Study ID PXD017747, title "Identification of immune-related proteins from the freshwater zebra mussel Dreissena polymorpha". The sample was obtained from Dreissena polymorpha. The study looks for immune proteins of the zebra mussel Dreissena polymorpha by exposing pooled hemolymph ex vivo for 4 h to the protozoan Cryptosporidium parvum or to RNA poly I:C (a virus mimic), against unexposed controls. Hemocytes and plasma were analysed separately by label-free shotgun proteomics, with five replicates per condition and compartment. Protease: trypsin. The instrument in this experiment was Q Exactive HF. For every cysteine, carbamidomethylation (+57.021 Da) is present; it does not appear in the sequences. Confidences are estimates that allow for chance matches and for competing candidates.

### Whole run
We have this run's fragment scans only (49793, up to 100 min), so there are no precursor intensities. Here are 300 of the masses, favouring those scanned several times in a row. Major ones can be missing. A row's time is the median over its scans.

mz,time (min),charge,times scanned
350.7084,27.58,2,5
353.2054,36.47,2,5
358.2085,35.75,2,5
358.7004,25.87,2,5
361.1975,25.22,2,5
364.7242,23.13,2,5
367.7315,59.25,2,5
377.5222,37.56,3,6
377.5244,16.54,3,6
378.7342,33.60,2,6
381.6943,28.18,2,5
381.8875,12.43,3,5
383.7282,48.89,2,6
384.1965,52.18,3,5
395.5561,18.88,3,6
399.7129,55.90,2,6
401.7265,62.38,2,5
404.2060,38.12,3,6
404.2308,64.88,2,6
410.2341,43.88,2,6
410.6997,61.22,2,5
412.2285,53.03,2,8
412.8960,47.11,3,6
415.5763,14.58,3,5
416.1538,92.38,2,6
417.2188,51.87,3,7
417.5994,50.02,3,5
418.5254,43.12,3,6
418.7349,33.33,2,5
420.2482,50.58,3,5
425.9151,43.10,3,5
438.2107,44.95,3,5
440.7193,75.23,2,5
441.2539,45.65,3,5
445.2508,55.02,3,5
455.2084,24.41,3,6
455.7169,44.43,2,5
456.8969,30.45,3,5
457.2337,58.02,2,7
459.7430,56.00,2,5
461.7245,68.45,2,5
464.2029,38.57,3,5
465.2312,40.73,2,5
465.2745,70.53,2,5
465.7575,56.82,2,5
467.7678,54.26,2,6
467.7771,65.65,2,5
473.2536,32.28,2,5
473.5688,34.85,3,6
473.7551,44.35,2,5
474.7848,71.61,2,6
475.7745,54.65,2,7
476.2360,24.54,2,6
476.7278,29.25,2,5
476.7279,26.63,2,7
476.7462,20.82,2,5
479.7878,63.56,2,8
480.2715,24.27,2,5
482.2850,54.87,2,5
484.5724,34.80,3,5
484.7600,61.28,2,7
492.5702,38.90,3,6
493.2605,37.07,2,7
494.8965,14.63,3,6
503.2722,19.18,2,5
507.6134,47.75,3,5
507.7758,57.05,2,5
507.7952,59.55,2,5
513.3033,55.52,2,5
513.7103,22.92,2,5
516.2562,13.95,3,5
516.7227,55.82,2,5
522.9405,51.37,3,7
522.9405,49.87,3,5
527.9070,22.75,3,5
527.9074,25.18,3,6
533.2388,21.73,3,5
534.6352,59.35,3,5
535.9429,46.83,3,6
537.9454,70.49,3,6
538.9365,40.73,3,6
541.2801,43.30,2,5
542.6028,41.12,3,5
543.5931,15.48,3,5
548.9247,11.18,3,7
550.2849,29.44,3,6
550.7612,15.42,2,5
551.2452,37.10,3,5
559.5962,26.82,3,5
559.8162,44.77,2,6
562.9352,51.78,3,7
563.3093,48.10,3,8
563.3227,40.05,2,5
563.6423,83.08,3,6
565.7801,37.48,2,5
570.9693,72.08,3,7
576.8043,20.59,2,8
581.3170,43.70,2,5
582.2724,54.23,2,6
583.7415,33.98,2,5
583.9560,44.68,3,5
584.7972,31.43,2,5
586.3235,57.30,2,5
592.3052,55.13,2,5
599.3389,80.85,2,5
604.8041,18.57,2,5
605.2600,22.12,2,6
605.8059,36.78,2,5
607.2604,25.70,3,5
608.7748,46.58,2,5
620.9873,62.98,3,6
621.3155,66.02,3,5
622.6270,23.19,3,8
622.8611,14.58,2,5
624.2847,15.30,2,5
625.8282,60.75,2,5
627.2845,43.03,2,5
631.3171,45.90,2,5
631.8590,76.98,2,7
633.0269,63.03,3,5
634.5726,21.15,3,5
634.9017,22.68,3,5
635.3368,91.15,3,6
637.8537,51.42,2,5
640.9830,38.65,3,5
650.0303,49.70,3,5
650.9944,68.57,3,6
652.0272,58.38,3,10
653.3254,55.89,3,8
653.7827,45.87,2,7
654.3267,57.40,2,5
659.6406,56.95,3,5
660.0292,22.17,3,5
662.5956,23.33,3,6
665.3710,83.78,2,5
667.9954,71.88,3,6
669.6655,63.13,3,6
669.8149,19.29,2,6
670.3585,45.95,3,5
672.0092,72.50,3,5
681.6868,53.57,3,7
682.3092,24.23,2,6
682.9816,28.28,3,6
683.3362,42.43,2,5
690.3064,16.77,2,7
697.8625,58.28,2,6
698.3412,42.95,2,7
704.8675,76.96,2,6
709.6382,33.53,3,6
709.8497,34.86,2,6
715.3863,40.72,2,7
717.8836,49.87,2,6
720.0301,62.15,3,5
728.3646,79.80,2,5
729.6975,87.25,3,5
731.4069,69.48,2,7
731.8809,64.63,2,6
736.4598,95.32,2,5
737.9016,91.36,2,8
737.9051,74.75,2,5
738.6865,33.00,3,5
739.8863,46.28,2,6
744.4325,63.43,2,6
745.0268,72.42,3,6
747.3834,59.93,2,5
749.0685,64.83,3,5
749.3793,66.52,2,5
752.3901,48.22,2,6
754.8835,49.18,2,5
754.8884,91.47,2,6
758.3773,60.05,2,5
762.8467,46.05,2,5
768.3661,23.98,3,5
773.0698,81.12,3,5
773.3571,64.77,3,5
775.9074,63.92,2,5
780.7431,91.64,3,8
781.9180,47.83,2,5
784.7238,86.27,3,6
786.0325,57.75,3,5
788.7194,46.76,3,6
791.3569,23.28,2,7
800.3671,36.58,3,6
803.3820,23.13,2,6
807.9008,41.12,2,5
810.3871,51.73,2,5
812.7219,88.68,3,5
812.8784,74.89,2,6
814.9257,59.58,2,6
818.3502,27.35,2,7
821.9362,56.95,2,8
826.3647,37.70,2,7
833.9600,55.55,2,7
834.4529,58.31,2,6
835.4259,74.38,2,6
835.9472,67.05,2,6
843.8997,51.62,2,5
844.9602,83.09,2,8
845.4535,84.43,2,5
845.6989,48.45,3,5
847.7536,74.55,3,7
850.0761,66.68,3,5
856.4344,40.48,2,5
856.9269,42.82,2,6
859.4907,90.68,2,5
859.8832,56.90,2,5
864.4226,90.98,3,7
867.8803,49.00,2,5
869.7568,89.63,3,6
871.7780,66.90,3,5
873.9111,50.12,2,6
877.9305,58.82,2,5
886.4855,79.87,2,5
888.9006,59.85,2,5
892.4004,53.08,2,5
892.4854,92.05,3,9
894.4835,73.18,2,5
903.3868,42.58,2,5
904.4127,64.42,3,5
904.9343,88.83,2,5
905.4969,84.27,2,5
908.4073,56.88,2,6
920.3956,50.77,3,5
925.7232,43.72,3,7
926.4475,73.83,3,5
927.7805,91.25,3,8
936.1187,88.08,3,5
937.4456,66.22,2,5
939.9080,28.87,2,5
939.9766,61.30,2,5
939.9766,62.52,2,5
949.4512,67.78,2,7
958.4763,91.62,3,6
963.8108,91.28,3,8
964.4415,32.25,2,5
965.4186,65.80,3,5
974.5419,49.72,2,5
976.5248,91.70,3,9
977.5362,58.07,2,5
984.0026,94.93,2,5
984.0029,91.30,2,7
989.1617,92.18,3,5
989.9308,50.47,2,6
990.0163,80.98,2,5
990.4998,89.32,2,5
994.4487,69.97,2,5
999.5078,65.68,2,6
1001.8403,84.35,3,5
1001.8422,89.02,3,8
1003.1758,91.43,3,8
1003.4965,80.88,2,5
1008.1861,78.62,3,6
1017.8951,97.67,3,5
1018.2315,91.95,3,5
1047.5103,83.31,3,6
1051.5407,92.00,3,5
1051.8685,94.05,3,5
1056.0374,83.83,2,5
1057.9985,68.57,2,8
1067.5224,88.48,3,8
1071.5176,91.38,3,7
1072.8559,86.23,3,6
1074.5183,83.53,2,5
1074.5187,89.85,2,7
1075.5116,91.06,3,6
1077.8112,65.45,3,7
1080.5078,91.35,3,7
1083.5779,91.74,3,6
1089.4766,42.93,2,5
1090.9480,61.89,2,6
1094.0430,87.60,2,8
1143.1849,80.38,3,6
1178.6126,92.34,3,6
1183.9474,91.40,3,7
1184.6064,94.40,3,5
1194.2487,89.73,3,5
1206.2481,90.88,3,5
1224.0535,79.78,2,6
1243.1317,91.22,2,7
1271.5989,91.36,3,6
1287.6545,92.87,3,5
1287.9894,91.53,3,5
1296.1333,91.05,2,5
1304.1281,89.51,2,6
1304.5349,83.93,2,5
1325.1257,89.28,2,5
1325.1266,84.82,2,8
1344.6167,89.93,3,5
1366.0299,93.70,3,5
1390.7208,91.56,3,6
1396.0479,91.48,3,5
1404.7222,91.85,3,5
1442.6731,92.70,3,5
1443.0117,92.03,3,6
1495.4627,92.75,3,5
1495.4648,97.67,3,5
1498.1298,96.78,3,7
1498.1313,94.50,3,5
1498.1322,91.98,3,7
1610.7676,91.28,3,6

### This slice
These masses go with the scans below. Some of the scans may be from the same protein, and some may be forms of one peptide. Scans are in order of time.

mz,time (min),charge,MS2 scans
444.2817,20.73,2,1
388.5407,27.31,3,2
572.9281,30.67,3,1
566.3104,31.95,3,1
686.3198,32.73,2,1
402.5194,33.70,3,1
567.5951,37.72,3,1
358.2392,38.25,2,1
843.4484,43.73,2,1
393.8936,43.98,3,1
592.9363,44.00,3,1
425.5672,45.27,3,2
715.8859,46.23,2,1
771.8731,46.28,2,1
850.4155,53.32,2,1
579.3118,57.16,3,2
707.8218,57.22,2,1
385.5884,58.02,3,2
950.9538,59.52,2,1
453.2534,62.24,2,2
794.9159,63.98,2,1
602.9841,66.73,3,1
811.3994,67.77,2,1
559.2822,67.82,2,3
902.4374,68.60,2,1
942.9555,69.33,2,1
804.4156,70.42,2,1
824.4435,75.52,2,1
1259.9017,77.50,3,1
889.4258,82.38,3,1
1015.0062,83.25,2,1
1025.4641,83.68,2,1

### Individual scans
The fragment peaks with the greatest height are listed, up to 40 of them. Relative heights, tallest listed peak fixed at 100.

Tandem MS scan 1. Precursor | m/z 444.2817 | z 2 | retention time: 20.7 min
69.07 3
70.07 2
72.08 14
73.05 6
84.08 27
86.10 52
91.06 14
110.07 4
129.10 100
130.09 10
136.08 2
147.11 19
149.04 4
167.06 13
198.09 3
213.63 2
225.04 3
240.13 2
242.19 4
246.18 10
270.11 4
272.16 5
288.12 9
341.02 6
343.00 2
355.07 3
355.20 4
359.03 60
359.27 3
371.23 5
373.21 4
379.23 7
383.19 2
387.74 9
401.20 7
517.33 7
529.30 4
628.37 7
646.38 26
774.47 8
Leading candidate: IKESALVK
Certainty: 0.99
Fragment assignments: 72.08 immonium V, 84.08 immonium K-NH3, 86.10 immonium L/I, 129.10 y_1-H2O, 130.09 y_1-NH3, 147.11 y_1, 242.19 b_2, 246.18 y_2, 270.11 internal ESA-H2O, 272.16 internal SAL, 288.12 internal ESA, 359.27 y_3, 371.23 b_3, 379.23 y_7-NH3++, 387.74 y_7++, 401.20 internal ESAL, 517.33 y_5, 529.30 b_5, 628.37 y_6-H2O, 646.38 y_6, 774.47 y_7

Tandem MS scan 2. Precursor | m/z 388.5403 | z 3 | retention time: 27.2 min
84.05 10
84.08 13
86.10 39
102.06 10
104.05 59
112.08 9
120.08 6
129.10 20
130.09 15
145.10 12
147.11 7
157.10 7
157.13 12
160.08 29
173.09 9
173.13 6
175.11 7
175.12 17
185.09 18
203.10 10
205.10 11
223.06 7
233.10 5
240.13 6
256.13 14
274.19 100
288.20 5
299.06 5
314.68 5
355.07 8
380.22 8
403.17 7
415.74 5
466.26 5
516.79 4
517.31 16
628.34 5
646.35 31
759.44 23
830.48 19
Leading candidate: MTTAIEKDVR
Certainty: 0.99
Fragment assignments: 84.05 immonium E-H2O, 84.08 immonium K-NH3, 86.10 immonium L/I, 102.06 immonium E, 104.05 immonium M, 145.10 internal TA-CO, 173.09 internal TA, 175.11 internal TT-CO, 175.12 y_1, 185.09 internal TT-H2O, 203.10 internal TT, 205.10 a_2, 233.10 b_2, 274.19 y_2, 314.68 y_5-H2O++, 380.22 y_6++, 415.74 y_7++, 466.26 y_8++, 516.79 y_9++, 517.31 y_4, 628.34 y_5-H2O, 646.35 y_5, 759.44 y_6, 830.48 y_7

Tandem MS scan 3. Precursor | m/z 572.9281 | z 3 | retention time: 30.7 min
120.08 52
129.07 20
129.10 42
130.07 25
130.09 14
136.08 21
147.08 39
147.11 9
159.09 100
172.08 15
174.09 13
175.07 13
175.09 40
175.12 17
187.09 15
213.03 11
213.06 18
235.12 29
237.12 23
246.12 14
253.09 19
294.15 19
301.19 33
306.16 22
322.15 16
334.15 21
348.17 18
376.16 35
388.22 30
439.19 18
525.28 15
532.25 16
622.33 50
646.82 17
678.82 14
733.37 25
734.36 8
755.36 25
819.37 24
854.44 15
Leading candidate: SSWSVDHVATDTHM(+15.99)K
Certainty: 0.90
Fragment assignments: 129.10 y_1-H2O, 130.09 y_1-NH3, 147.08 a_2, 147.11 y_1, 159.09 immonium W, 175.07 b_2, 294.15 y_2, 439.19 internal SVDH, 532.25 y_4, 646.82 y_12-CH4SO++, 678.82 y_12++, 755.36 y_7-CH4SO, 819.37 y_7, 854.44 y_8-CH4SO

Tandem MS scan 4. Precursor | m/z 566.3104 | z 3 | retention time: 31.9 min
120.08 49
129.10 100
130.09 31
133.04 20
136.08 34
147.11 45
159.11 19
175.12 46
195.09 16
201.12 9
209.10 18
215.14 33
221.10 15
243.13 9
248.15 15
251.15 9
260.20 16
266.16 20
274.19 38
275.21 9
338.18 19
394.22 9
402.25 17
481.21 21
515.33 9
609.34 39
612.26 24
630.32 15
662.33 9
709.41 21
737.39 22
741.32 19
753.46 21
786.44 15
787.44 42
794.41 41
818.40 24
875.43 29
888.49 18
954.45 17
Leading candidate: HKYSANEIHTAALLK selected as M+1
Certainty: 0.90
Fragment assignments: 129.10 y_1-H2O, 130.09 y_1-NH3, 136.08 immonium Y, 147.11 y_1, 248.15 b_2-H2O, 260.20 y_2, 266.16 b_2, 662.33 b_12++, 753.46 y_7

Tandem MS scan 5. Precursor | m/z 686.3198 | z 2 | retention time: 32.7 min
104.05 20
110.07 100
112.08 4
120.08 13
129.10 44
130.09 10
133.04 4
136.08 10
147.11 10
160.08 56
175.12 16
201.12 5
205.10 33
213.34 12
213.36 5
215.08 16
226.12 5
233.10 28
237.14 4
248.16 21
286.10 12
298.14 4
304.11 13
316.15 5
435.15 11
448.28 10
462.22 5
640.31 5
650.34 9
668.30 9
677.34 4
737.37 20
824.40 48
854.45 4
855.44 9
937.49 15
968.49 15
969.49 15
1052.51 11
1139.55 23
Leading candidate: MTSDLSSSDTVTK
Certainty: 0.99
Fragment assignments: 104.05 immonium M, 129.10 y_1-H2O, 130.09 y_1-NH3, 147.11 y_1, 201.12 internal LS, 205.10 a_2, 215.08 b_2-H2O, 233.10 b_2, 248.16 y_2, 286.10 internal TSD-H2O, 298.14 internal SDL-H2O, 304.11 internal TSD, 316.15 internal SDL, 435.15 b_4, 448.28 y_4, 650.34 y_6, 737.37 y_7, 824.40 y_8, 937.49 y_9, 1052.51 y_10, 1139.55 y_11

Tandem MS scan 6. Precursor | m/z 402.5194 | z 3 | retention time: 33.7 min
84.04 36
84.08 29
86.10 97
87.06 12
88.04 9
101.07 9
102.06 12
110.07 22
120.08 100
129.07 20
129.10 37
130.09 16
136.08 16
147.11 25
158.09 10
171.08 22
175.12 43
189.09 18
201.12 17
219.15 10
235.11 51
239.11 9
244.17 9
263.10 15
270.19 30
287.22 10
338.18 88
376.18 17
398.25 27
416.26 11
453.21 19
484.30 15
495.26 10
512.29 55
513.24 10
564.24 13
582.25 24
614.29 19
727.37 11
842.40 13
Leading candidate: TDFDLTHNDK
Certainty: 0.99
Fragment assignments: 84.08 immonium K-NH3, 86.10 immonium L/I, 87.06 immonium N, 88.04 immonium D, 110.07 immonium H, 120.08 immonium F, 129.10 y_1-H2O, 130.09 y_1-NH3, 147.11 y_1, 189.09 a_2, 376.18 y_3, 513.24 y_4, 614.29 y_5, 727.37 y_6, 842.40 y_7

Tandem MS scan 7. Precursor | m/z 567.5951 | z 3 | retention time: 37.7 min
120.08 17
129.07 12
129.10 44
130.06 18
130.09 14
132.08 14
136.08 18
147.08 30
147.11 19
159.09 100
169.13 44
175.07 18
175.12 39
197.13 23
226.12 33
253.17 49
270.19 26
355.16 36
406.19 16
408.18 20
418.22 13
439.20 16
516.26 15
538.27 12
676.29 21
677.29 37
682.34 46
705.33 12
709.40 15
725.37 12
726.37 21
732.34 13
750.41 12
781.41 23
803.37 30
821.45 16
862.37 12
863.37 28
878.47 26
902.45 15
Relative to scan 3, this peptide measures about 16.00 Da lighter. Shared peaks include that scan's b_2 and y_1. Moved by the same mass: that scan's y_4 to 516.26, y_7 to 803.37.
Leading candidate: SSWSVDHVATDTHMK
Certainty: 0.90
Fragment assignments: 129.10 y_1-H2O, 130.09 y_1-NH3, 147.08 a_2, 147.11 y_1, 159.09 immonium W, 175.07 b_2, 516.26 y_4, 732.34 y_6, 803.37 y_7, 902.45 y_8

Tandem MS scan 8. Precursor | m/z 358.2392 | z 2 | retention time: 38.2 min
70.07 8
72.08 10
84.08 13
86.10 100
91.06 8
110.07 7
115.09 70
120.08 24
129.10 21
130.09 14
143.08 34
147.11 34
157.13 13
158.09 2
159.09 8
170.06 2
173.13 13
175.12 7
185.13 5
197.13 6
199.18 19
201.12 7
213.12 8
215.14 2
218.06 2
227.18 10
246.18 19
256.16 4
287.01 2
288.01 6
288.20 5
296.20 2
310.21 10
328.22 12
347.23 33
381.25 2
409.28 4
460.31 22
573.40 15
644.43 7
Leading candidate: AALITVK
Certainty: 0.95
Fragment assignments: 72.08 immonium V, 84.08 immonium K-NH3, 86.10 immonium L/I, 115.09 a_2, 129.10 y_1-H2O, 130.09 y_1-NH3, 143.08 b_2, 147.11 y_1, 157.13 internal AL-CO, 173.13 internal TV-CO, 185.13 internal AL, 197.13 internal IT-H2O, 199.18 internal LI-CO, 201.12 internal TV, 215.14 internal IT, 227.18 internal LI, 246.18 y_2, 256.16 b_3, 310.21 internal LIT-H2O, 328.22 internal LIT, 347.23 y_3, 460.31 y_4, 573.40 y_5, 644.43 y_6

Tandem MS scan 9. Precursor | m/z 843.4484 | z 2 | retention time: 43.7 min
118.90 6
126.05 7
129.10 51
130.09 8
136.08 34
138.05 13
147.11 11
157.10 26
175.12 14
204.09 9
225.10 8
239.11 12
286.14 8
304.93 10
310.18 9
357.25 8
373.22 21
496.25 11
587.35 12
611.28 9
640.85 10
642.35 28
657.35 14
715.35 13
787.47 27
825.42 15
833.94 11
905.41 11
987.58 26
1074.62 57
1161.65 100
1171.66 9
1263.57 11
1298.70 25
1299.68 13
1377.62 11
Leading candidate: GVETHSSTVTVTLPTR selected as M+1
Certainty: 0.99
Fragment assignments: 129.10 a_2, 157.10 b_2, 175.12 y_1, 225.10 internal HS, 239.11 internal TH, 286.14 b_3, 373.22 y_3, 587.35 y_5, 611.28 b_6, 640.85 y_12-H2O++, 787.47 y_7, 833.94 precursor-H2O++, 987.58 y_9, 1074.62 y_10, 1161.65 y_11, 1298.70 y_12

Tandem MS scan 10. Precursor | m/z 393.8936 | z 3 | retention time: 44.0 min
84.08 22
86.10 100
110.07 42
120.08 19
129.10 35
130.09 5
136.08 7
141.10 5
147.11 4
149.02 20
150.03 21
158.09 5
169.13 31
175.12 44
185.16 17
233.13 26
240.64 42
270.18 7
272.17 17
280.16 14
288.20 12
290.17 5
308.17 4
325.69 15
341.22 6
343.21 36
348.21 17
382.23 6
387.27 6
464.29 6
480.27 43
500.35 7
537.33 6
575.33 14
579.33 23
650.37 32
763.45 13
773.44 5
Leading candidate: M(+15.99)LGVIAVHAPR
Certainty: 0.99
Fragment assignments: 86.10 immonium L/I, 110.07 immonium H, 158.09 y_1-NH3, 175.12 y_1, 233.13 a_2, 240.64 y_4++, 270.18 internal LGV, 272.17 y_2, 290.17 y_5++, 308.17 internal AVH, 325.69 y_6++, 341.22 internal GVIA, 343.21 y_3, 382.23 y_7++, 480.27 y_4, 579.33 y_5, 650.37 y_6, 763.45 y_7

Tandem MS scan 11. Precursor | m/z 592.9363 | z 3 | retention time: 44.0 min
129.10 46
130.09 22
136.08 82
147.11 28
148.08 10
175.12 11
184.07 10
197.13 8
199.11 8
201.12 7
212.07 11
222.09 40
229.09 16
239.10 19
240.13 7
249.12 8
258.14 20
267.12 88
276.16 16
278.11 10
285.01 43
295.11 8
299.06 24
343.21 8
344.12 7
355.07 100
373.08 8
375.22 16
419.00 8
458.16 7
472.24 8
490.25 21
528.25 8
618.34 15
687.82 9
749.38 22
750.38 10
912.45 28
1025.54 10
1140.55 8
Leading candidate: MYNNNDLYMKDVEK
Certainty: 0.99
Fragment assignments: 129.10 y_1-H2O, 130.09 y_1-NH3, 136.08 immonium Y, 147.11 y_1, 229.09 internal NN, 258.14 y_2-H2O, 267.12 a_2, 276.16 y_2, 278.11 internal YN, 295.11 b_2, 344.12 internal NND, 375.22 y_3, 458.16 internal NNND, 472.24 y_4-H2O, 490.25 y_4, 618.34 y_5, 749.38 y_6, 912.45 y_7, 1025.54 y_8, 1140.55 y_9

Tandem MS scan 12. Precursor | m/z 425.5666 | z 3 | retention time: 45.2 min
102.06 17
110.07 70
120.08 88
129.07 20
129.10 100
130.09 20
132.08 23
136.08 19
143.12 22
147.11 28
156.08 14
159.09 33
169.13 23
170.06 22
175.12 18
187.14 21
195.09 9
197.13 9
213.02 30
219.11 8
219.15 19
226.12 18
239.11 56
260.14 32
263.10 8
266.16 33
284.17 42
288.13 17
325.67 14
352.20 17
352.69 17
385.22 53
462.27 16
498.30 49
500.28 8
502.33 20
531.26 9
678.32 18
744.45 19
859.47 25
Leading candidate: TWKDFVITHK
Certainty: 0.99
Fragment assignments: 110.07 immonium H, 120.08 immonium F, 129.10 y_1-H2O, 130.09 y_1-NH3, 147.11 y_1, 159.09 immonium W, 239.11 internal TH, 260.14 a_2, 263.10 internal DF, 266.16 y_2-H2O, 284.17 y_2, 288.13 b_2, 352.20 internal ITH, 385.22 y_3, 498.30 y_4, 531.26 b_4, 678.32 b_5, 744.45 y_6, 859.47 y_7

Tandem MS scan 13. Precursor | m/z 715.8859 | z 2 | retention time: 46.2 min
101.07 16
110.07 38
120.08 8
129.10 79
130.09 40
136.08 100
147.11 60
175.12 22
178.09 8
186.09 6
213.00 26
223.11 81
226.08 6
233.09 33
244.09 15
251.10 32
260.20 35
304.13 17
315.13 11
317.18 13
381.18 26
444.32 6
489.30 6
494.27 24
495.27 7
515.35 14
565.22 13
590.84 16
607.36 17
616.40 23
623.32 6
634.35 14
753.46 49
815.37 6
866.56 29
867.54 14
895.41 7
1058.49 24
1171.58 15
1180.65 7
Leading candidate: YSANEIHTAALLK
Certainty: 0.99
Fragment assignments: 110.07 immonium H, 129.10 y_1-H2O, 130.09 y_1-NH3, 136.08 immonium Y, 147.11 y_1, 186.09 internal AN, 223.11 a_2, 226.08 internal NE-H2O, 233.09 b_2-H2O, 244.09 internal NE, 251.10 b_2, 260.20 y_2, 304.13 b_3-H2O, 315.13 internal ANE, 444.32 y_4, 489.30 y_9-H2O++, 515.35 y_5, 565.22 b_5, 590.84 y_11++, 616.40 y_6, 634.35 y_12++, 753.46 y_7, 815.37 b_7, 1058.49 b_10, 1171.58 b_11, 1180.65 y_11

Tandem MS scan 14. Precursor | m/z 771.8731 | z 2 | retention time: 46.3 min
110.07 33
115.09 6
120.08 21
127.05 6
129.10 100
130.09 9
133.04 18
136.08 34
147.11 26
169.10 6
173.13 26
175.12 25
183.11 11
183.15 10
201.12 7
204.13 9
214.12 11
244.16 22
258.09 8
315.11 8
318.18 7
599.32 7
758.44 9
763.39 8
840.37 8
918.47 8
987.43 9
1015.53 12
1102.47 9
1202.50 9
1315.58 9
Leading candidate: KVNVDFNMNYNGK
Certainty: 0.99
Fragment assignments: 120.08 immonium F, 129.10 y_1-H2O, 130.09 y_1-NH3, 136.08 immonium Y, 147.11 y_1, 204.13 y_2, 318.18 y_3, 840.37 y_7, 987.43 y_8, 1102.47 y_9, 1315.58 y_11

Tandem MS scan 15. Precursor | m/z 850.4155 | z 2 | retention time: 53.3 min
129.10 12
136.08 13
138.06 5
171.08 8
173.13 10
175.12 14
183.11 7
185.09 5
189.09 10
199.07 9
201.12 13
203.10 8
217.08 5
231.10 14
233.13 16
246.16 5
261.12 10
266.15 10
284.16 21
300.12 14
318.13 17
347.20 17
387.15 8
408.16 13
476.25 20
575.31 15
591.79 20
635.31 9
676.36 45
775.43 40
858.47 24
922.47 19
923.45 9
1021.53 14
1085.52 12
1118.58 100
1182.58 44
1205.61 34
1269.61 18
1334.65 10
Leading candidate: LSTESPYM(+15.99)VTVETAR
Certainty: 0.99
Fragment assignments: 136.08 immonium Y, 171.08 internal ST-H2O, 173.13 a_2, 175.12 y_1, 183.11 b_2-H2O, 185.09 internal SP, 189.09 internal ST, 199.07 internal ES-H2O, 201.12 b_2, 203.10 internal TE-CO, 217.08 internal ES, 231.10 internal TE, 233.13 internal PY-CO, 246.16 y_2, 261.12 internal PY, 284.16 b_3-H2O, 300.12 internal STE-H2O, 318.13 internal STE, 347.20 y_3, 408.16 internal PYM(+15.99), 476.25 y_4, 575.31 y_5, 591.79 y_10++, 635.31 y_11++, 676.36 y_6, 775.43 y_7, 858.47 y_8-CH4SO, 922.47 y_8, 1021.53 y_9-CH4SO, 1085.52 y_9, 1118.58 y_10-CH4SO, 1182.58 y_10, 1205.61 y_11-CH4SO, 1269.61 y_11, 1334.65 y_12-CH4SO

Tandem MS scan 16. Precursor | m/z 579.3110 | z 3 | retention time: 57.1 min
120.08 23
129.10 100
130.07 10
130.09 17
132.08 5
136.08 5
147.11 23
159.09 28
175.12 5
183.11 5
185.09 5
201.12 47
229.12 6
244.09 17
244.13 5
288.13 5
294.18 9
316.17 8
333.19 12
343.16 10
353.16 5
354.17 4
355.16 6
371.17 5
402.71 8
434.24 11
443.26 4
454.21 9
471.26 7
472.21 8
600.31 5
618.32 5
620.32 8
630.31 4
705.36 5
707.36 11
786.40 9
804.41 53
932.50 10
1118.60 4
Leading candidate: KDQVFSVKPSWTWK
Certainty: 0.99
Fragment assignments: 120.08 immonium F, 129.10 y_1-H2O, 130.09 y_1-NH3, 147.11 y_1, 159.09 immonium W, 185.09 internal PS, 244.09 internal DQ, 244.13 b_2, 288.13 internal WT, 316.17 y_2-NH3, 333.19 y_2, 343.16 internal DQV, 353.16 internal PSW-H2O, 354.17 y_5++, 355.16 b_3-NH3, 371.17 internal PSW, 402.71 y_6++, 434.24 y_3, 443.26 a_4, 471.26 b_4, 600.31 b_5-H2O, 618.32 b_5, 620.32 y_4, 705.36 b_6, 707.36 y_5, 786.40 b_7-H2O, 804.41 y_6, 1118.60 y_9

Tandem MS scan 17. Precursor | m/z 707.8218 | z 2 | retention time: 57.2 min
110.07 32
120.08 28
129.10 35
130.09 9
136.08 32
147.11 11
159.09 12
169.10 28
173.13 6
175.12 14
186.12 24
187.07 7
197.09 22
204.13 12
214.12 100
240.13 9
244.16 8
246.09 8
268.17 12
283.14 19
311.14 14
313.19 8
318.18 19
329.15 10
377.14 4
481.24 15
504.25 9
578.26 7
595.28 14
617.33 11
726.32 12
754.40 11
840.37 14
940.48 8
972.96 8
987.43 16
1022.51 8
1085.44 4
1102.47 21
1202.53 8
Compared with scan 14, this peptide measures about 128.10 Da lighter. The peaks in common include that scan's y_1, y_2, y_3, y_7, y_8 and y_9.
Leading candidate: VNVDFNMNYNGK
Certainty: 0.99
Fragment assignments: 120.08 immonium F, 129.10 y_1-H2O, 130.09 y_1-NH3, 136.08 immonium Y, 147.11 y_1, 186.12 a_2, 197.09 b_2-NH3, 204.13 y_2, 214.12 b_2, 246.09 internal NM, 313.19 b_3, 318.18 y_3, 329.15 internal NVD, 377.14 internal DFN, 481.24 y_4, 578.26 y_5-NH3, 595.28 y_5, 726.32 y_6, 840.37 y_7, 987.43 y_8, 1085.44 y_9-NH3, 1102.47 y_9

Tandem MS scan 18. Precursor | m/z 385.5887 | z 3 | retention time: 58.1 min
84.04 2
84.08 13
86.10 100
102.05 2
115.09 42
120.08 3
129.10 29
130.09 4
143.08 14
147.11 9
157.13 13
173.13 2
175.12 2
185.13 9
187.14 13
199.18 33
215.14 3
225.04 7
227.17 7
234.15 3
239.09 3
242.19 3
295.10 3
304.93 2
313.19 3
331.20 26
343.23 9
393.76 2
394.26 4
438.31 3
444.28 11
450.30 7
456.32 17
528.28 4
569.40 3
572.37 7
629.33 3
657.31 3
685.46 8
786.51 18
Leading candidate: AALITVK(+14.02)LPSK
Certainty: 0.40
Fragment assignments: 84.08 immonium K-NH3, 86.10 immonium L/I, 115.09 a_2, 129.10 y_1-H2O, 130.09 y_1-NH3, 143.08 b_2, 147.11 y_1, 157.13 internal AL-CO, 185.13 internal AL, 187.14 internal IT-CO, 199.18 internal LI-CO, 215.14 internal IT, 227.17 internal LI, 234.15 y_2, 242.19 internal VK(+14.02), 313.19 y_3-H2O, 331.20 y_3, 343.23 y_6++, 393.76 y_7++, 444.28 y_4, 450.30 y_8++, 456.32 internal ITVK(+14.02), 685.46 y_6, 786.51 y_7

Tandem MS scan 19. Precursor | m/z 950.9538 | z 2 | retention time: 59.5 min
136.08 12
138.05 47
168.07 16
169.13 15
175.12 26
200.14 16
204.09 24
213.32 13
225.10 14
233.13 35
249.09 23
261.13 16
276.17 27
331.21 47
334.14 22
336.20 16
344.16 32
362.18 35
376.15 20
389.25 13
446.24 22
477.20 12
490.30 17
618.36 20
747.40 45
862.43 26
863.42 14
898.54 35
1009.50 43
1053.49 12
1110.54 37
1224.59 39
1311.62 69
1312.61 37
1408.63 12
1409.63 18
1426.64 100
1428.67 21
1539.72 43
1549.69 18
Leading candidate: LTM(+15.99)IDSNTFDEQTITR
Certainty: 0.99
Fragment assignments: 175.12 y_1, 233.13 internal M(+15.99)I-CO, 249.09 internal TM(+15.99), 261.13 internal M(+15.99)I, 276.17 y_2, 344.16 b_3-H2O, 362.18 b_3, 376.15 internal M(+15.99)ID, 389.25 y_3, 477.20 internal TM(+15.99)ID, 490.30 y_4, 618.36 y_5, 747.40 y_6, 862.43 y_7, 1009.50 y_8, 1110.54 y_9, 1224.59 y_10, 1311.62 y_11, 1408.63 y_12-H2O, 1409.63 y_12-NH3, 1426.64 y_12, 1539.72 y_13

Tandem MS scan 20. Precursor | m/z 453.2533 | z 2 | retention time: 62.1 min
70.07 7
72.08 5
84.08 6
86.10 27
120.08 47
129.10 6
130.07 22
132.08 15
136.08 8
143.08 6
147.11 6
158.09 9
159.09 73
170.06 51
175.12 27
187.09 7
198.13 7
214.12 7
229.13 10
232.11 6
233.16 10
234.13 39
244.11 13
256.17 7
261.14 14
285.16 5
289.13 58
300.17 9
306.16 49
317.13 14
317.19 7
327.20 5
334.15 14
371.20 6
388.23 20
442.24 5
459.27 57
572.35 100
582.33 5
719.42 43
Leading candidate: WFLAAAAR
Certainty: 0.99
Fragment assignments: 86.10 immonium L/I, 120.08 immonium F, 143.08 internal AA, 158.09 y_1-NH3, 159.09 immonium W, 175.12 y_1, 214.12 internal AAA, 229.13 y_2-NH3, 256.17 internal LAA, 285.16 internal AAAA, 300.17 y_3-NH3, 306.16 a_2, 317.19 y_3, 327.20 internal LAAA, 334.15 b_2, 371.20 y_4-NH3, 388.23 y_4, 442.24 y_5-NH3, 459.27 y_5, 572.35 y_6, 719.42 y_7

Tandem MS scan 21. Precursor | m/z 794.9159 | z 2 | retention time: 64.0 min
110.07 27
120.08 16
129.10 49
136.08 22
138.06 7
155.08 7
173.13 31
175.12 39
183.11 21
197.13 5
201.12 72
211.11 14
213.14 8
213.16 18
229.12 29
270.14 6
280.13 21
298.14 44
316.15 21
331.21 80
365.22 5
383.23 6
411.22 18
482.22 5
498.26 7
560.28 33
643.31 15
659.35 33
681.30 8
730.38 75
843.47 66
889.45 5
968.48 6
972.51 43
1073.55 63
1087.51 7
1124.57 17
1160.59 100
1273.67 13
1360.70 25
Leading candidate: EVSLSTELAVNDGVR
Certainty: 0.99
Fragment assignments: 175.12 y_1, 201.12 a_2, 211.11 b_2-H2O, 229.12 b_2, 298.14 b_3-H2O, 316.15 b_3, 331.21 y_3, 411.22 b_4-H2O, 498.26 b_5-H2O, 560.28 y_5, 659.35 y_6, 730.38 y_7, 843.47 y_8, 972.51 y_9, 1073.55 y_10, 1160.59 y_11, 1273.67 y_12, 1360.70 y_13

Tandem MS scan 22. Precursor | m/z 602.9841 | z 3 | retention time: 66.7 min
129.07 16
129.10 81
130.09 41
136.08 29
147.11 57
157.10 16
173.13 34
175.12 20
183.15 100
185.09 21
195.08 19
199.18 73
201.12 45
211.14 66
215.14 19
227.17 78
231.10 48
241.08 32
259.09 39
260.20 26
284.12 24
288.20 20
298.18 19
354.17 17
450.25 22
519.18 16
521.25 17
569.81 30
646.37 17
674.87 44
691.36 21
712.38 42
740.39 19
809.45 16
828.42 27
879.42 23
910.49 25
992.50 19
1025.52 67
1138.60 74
Leading candidate: EELSPIIDTYKEEIK
Certainty: 0.99
Fragment assignments: 129.10 y_1-H2O, 130.09 y_1-NH3, 136.08 immonium Y, 147.11 y_1, 231.10 a_2, 241.08 b_2-H2O, 259.09 b_2, 260.20 y_2, 298.18 internal LSP, 354.17 b_3-H2O, 569.81 y_9++, 646.37 y_5, 674.87 y_11++, 809.45 y_6, 910.49 y_7, 1025.52 y_8, 1138.60 y_9

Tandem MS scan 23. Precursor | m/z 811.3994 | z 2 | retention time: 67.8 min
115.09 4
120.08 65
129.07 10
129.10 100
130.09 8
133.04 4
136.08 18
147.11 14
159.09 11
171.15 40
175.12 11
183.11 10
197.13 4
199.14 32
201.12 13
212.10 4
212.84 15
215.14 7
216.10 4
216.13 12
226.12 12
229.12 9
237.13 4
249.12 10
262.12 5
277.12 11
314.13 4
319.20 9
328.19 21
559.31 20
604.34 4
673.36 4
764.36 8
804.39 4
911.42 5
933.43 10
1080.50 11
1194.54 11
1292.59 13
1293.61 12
Leading candidate: VVEVNFEMNPTDVK selected as M+1
Certainty: 0.99
Fragment assignments: 120.08 immonium F, 129.10 y_1-H2O, 130.09 y_1-NH3, 147.11 y_1, 171.15 a_2, 199.14 b_2, 201.12 internal VE-CO, 212.10 internal NP, 229.12 internal VE, 249.12 internal FE-CO, 262.12 internal NF, 277.12 internal FE, 314.13 internal PTD, 328.19 b_3, 559.31 y_5, 673.36 y_6, 804.39 y_7, 933.43 y_8, 1080.50 y_9, 1194.54 y_10, 1293.61 y_11

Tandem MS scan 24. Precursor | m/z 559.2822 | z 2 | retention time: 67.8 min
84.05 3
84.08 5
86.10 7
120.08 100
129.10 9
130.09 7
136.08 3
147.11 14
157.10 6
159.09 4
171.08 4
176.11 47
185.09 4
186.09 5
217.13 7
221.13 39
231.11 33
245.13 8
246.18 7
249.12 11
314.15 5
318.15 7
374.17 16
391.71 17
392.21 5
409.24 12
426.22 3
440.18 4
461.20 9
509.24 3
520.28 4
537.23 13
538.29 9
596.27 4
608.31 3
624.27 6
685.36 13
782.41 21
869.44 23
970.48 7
Leading candidate: FTSPFEYVK
Certainty: 0.99
Fragment assignments: 84.05 immonium E-H2O, 84.08 immonium K-NH3, 120.08 immonium F, 129.10 y_1-H2O, 130.09 y_1-NH3, 136.08 immonium Y, 147.11 y_1, 157.10 internal SP-CO, 185.09 internal SP, 217.13 internal PF-CO, 221.13 a_2, 231.11 b_2-H2O, 245.13 internal PF, 246.18 y_2, 249.12 b_2, 318.15 b_3-H2O, 374.17 internal PFE, 391.71 y_6++, 392.21 y_3-NH3, 409.24 y_3, 426.22 y_7-H2O++, 440.18 internal FEY, 461.20 internal SPFE, 520.28 y_4-H2O, 537.23 internal PFEY, 685.36 y_5, 782.41 y_6, 869.44 y_7, 970.48 y_8

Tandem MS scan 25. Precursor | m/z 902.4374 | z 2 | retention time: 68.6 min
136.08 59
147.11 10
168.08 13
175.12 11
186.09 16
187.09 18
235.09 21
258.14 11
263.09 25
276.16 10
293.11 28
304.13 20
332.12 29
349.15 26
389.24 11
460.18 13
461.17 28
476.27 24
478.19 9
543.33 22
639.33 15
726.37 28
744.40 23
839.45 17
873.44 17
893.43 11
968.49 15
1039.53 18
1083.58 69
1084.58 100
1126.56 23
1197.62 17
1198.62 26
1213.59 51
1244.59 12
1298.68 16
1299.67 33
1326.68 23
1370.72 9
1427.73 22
Leading candidate: QGYELSSAELSYSLEK
Certainty: 0.99
Fragment assignments: 136.08 immonium Y, 147.11 y_1, 168.08 b_2-H2O, 186.09 b_2, 258.14 y_2-H2O, 276.16 y_2, 293.11 internal YE, 332.12 b_3-NH3, 349.15 b_3, 389.24 y_3, 460.18 b_4-H2O, 461.17 b_4-NH3, 476.27 y_4, 478.19 b_4, 639.33 y_5, 726.37 y_6, 839.45 y_7, 893.43 precursor-H2O++, 968.49 y_8, 1039.53 y_9, 1126.56 y_10, 1213.59 y_11, 1326.68 y_12
Further peaks fit a co-eluting peptide: MMLGATNPLESNPGTIR (2+, m/z 901.45): 175.12 y_1, 263.09 b_2, 543.33 y_5, 744.40 y_7, 873.44 y_8, 1083.58 y_10, 1197.62 y_11, 1298.68 y_12

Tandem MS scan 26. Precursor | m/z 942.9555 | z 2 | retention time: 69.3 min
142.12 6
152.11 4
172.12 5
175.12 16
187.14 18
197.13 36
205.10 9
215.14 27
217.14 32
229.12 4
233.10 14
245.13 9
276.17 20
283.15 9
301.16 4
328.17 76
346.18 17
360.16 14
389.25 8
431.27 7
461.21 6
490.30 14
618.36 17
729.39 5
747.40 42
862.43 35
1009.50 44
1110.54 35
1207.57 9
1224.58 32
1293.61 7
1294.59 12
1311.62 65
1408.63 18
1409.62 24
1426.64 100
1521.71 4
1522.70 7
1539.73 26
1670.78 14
Against scan 19, this peptide measures about 16.00 Da lighter. The peaks in common include that scan's y_6, y_7, y_8, y_9, y_10, y_11, y_12 and y_13. Shifted by that mass: that scan's b_3 to 346.18.
Leading candidate: LTMIDSNTFDEQTITR
Certainty: 0.99
Fragment assignments: 175.12 y_1, 187.14 a_2, 197.13 b_2-H2O, 205.10 internal TM-CO, 215.14 b_2, 217.14 internal MI-CO, 229.12 internal ID, 233.10 internal TM, 245.13 internal MI, 276.17 y_2, 328.17 b_3-H2O, 346.18 b_3, 360.16 internal MID, 389.25 y_3, 461.21 internal TMID, 490.30 y_4, 618.36 y_5, 729.39 y_6-H2O, 747.40 y_6, 862.43 y_7, 1009.50 y_8, 1110.54 y_9, 1207.57 y_10-NH3, 1224.58 y_10, 1293.61 y_11-H2O, 1294.59 y_11-NH3, 1311.62 y_11, 1408.63 y_12-H2O, 1409.62 y_12-NH3, 1426.64 y_12, 1521.71 y_13-H2O, 1522.70 y_13-NH3, 1539.73 y_13, 1670.78 y_14

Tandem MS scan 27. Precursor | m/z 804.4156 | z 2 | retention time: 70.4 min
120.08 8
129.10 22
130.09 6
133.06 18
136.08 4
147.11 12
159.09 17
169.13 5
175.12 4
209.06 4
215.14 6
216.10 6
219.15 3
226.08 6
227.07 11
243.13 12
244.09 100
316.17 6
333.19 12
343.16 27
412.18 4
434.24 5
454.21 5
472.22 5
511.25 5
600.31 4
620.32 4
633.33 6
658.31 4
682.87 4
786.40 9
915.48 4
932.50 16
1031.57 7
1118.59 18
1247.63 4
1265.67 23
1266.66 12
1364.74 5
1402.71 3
Against scan 16, this peptide measures about 128.09 Da lighter. Recurring here: that scan's y_1, y_2, y_3, y_4 and y_9. Moved by the same mass: scan 16's b_4 to 343.16 (b_3 here).
Leading candidate: DQVFSVKPSWTWK
Certainty: 0.99
Fragment assignments: 120.08 immonium F, 129.10 y_1-H2O, 130.09 y_1-NH3, 147.11 y_1, 159.09 immonium W, 216.10 a_2, 226.08 b_2-H2O, 227.07 b_2-NH3, 244.09 b_2, 316.17 y_2-NH3, 333.19 y_2, 343.16 b_3, 434.24 y_3, 472.22 b_4-H2O, 620.32 y_4, 633.33 y_10++, 682.87 y_11++, 786.40 y_6-H2O, 915.48 y_7-NH3, 932.50 y_7, 1031.57 y_8, 1118.59 y_9, 1265.67 y_10, 1364.74 y_11

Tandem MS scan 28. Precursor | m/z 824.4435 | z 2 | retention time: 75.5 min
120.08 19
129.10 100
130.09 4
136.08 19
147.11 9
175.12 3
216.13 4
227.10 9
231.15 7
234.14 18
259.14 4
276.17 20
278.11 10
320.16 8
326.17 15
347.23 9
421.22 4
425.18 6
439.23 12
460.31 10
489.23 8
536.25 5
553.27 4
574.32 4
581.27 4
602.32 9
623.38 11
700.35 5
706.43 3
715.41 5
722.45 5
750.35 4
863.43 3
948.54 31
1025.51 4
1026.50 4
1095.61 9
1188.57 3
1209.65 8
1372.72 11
Leading candidate: FKYNFPEVYLLSK
Certainty: 0.99
Fragment assignments: 120.08 immonium F, 129.10 y_1-H2O, 130.09 y_1-NH3, 136.08 immonium Y, 147.11 y_1, 216.13 y_2-H2O, 227.10 internal PE, 234.14 y_2, 259.14 b_2-NH3, 276.17 b_2, 278.11 internal YN, 326.17 internal PEV, 347.23 y_3, 421.22 b_3-H2O, 425.18 internal YNF, 439.23 b_3, 460.31 y_4, 489.23 internal PEVY, 536.25 b_4-NH3, 553.27 b_4, 602.32 internal PEVYL, 623.38 y_5, 700.35 b_5, 948.54 y_8, 1025.51 b_8, 1095.61 y_9, 1188.57 b_9, 1209.65 y_10, 1372.72 y_11

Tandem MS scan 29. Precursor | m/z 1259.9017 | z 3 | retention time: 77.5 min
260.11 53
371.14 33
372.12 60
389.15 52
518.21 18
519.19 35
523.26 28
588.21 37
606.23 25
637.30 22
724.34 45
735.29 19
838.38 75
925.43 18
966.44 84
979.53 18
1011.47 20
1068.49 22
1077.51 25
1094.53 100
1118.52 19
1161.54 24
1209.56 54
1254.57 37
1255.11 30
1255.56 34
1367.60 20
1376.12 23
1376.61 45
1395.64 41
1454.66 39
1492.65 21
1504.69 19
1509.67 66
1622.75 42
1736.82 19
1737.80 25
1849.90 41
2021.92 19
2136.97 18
Leading candidate: QMEFSFTGVNEGESVNGDLNLNWDKQNSNSNFR
Certainty: 0.99
Fragment assignments: 260.11 b_2, 371.14 b_3-H2O, 372.12 b_3-NH3, 389.15 b_3, 518.21 b_4-H2O, 519.19 b_4-NH3, 523.26 y_4, 606.23 b_5-NH3, 637.30 y_5, 724.34 y_6, 838.38 y_7, 925.43 y_15++, 966.44 y_8, 1011.47 y_17++, 1068.49 y_18++, 1077.51 y_9-NH3, 1094.53 y_9, 1161.54 y_20++, 1209.56 y_10, 1254.57 y_22++, 1367.60 y_24-NH3++, 1376.12 y_24++, 1395.64 y_11, 1492.65 y_12-NH3, 1504.69 y_27++, 1509.67 y_12, 1622.75 y_13, 1736.82 y_14, 1849.90 y_15, 2021.92 y_17

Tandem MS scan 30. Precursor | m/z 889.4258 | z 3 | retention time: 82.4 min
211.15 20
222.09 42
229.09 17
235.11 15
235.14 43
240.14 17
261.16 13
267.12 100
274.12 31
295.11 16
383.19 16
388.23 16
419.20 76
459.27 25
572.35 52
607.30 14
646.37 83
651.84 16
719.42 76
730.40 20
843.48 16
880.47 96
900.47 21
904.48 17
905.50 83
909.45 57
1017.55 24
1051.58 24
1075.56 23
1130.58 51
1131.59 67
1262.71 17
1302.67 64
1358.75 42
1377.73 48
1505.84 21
Leading candidate: MYN(+0.98)NNDLYMKDVEKWFLAAAAR selected as M+2
Certainty: 0.30
Next best: MYNNN(+0.98)DLYMKDVEKWFLAAAAR selected as M+2, probability 0.30; MYNN(+0.98)NDLYMKDVEKWFLAAAAR selected as M+2, probability 0.25
Fragment assignments (first sequence): 267.12 a_2, 295.11 b_2, 388.23 y_4, 459.27 y_5, 572.35 y_6, 719.42 y_7, 905.50 y_8

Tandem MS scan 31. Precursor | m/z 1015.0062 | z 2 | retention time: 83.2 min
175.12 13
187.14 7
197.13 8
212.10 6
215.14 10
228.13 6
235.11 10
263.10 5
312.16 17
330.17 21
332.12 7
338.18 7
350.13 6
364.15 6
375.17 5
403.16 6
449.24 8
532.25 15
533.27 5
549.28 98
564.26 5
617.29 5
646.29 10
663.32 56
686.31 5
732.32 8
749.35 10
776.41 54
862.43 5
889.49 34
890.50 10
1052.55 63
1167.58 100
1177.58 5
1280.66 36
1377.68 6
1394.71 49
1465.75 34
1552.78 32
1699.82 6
Leading candidate: LTDFSANIDYILNPNYR
Certainty: 0.99
Fragment assignments: 175.12 y_1, 187.14 a_2, 197.13 b_2-H2O, 212.10 internal NP, 215.14 b_2, 228.13 internal NI, 235.11 internal FS, 263.10 internal DF, 312.16 b_3-H2O, 330.17 b_3, 332.12 internal DFS-H2O, 338.18 y_2, 350.13 internal DFS, 364.15 internal TDF, 375.17 internal PNY, 532.25 y_4-NH3, 549.28 y_4, 564.26 b_5, 646.29 y_5-NH3, 663.32 y_5, 732.32 b_7-NH3, 749.35 b_7, 776.41 y_6, 862.43 b_8, 889.49 y_7, 1052.55 y_8, 1167.58 y_9, 1280.66 y_10, 1377.68 y_11-NH3, 1394.71 y_11, 1465.75 y_12, 1552.78 y_13

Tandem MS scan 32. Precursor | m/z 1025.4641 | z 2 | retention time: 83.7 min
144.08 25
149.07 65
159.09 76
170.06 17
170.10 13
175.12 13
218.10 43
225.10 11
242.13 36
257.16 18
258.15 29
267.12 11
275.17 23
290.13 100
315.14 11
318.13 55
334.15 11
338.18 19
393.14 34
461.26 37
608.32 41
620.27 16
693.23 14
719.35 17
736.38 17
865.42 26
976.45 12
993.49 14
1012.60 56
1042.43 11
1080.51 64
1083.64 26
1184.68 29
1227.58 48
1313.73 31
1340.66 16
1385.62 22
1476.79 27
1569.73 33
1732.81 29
Leading candidate: WMYGGDLFSQEQFWQK
Certainty: 0.99
Fragment assignments: 159.09 immonium W, 257.16 y_2-H2O, 258.15 y_2-NH3, 275.17 y_2, 290.13 a_2, 318.13 b_2, 334.15 internal FW, 393.14 internal YGGD, 461.26 y_3, 608.32 y_4, 719.35 y_5-NH3, 736.38 y_5, 865.42 y_6, 976.45 y_7-NH3, 993.49 y_7, 1080.51 y_8, 1227.58 y_9, 1340.66 y_10, 1569.73 y_13, 1732.81 y_14

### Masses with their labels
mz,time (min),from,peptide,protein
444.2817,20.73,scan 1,IKESALVK,VWFD domain-containing protein (A0A9D4H8U5)
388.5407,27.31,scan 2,MTTAIEKDVR,VWFD domain-containing protein (A0A9D4H8U5)
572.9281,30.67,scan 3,SSWSVDHVATDTHM(+15.99)K,VWFD domain-containing protein (A0A9D4H8U5)
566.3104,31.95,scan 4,HKYSANEIHTAALLK selected as M+1,VWFD domain-containing protein (A0A9D4H8U5)
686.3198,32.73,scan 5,MTSDLSSSDTVTK,VWFD domain-containing protein (A0A9D4H8U5)
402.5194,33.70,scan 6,TDFDLTHNDK,VWFD domain-containing protein (A0A9D4H8U5)
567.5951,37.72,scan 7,SSWSVDHVATDTHMK,VWFD domain-containing protein (A0A9D4H8U5)
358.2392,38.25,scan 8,AALITVK,VWFD domain-containing protein (A0A9D4H8U5)
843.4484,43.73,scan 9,GVETHSSTVTVTLPTR selected as M+1,VWFD domain-containing protein (A0A9D4H8U5)
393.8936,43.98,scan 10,M(+15.99)LGVIAVHAPR,VWFD domain-containing protein (A0A9D4H8U5)
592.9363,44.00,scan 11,MYNNNDLYMKDVEK,VWFD domain-containing protein (A0A9D4H8U5)
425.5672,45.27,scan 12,TWKDFVITHK,VWFD domain-containing protein (A0A9D4H8U5)
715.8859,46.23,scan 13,YSANEIHTAALLK,VWFD domain-containing protein (A0A9D4H8U5)
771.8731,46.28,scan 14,KVNVDFNMNYNGK,VWFD domain-containing protein (A0A9D4H8U5)
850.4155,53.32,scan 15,LSTESPYM(+15.99)VTVETAR,VWFD domain-containing protein (A0A9D4H8U5)
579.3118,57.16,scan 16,KDQVFSVKPSWTWK,VWFD domain-containing protein (A0A9D4H8U5)
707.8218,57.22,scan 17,VNVDFNMNYNGK,VWFD domain-containing protein (A0A9D4H8U5)
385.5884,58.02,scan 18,AALITVK(+14.02)LPSK (only a guess),"VWFD domain-containing protein (A0A9D4H8U5), if the peptide is right"
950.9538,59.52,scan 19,LTM(+15.99)IDSNTFDEQTITR,VWFD domain-containing protein (A0A9D4H8U5)
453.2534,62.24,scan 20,WFLAAAAR,VWFD domain-containing protein (A0A9D4H8U5)
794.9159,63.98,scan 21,EVSLSTELAVNDGVR,VWFD domain-containing protein (A0A9D4H8U5)
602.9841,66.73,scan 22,EELSPIIDTYKEEIK,VWFD domain-containing protein (A0A9D4H8U5)
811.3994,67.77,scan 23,VVEVNFEMNPTDVK selected as M+1,VWFD domain-containing protein (A0A9D4H8U5)
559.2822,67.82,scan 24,FTSPFEYVK,VWFD domain-containing protein (A0A9D4H8U5)
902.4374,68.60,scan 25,QGYELSSAELSYSLEK,VWFD domain-containing protein (A0A9D4H8U5)
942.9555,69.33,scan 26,LTMIDSNTFDEQTITR,VWFD domain-containing protein (A0A9D4H8U5)
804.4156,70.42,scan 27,DQVFSVKPSWTWK,VWFD domain-containing protein (A0A9D4H8U5)
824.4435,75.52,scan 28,FKYNFPEVYLLSK,VWFD domain-containing protein (A0A9D4H8U5)
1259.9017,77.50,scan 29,QMEFSFTGVNEGESVNGDLNLNWDKQNSNSNFR,VWFD domain-containing protein (A0A9D4H8U5)
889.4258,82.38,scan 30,MYN(+0.98)NNDLYMKDVEKWFLAAAAR selected as M+2 (uncertain),VWFD domain-containing protein (A0A9D4H8U5)
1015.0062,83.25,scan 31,LTDFSANIDYILNPNYR,VWFD domain-containing protein (A0A9D4H8U5)
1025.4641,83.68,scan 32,WMYGGDLFSQEQFWQK,VWFD domain-containing protein (A0A9D4H8U5)

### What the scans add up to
- Scans 1, 2, 3, 4, 5, 6, 7, 8, 9, 10, 11, 12, 13, 14, 15, 16, 17, 19, 20, 21, 22, 23, 24, 25, 26, 27, 28, 29, 30, 31 and 32: 29 peptides of VWFD domain-containing protein (DPMN_105036, A0A9D4H8U5). These scans cover residues 4-13, 62-76, 94-110, 117-139, 171-183, 236-251, 255-270, 372-387, 411-429, 458-471, 511-518, 537-580, 651-666, 698-711, 713-719, 726-740, 773-800, 847-861, 989-1003 and 1019-1040 of its 1910 residues. Scan 18 may belong here too.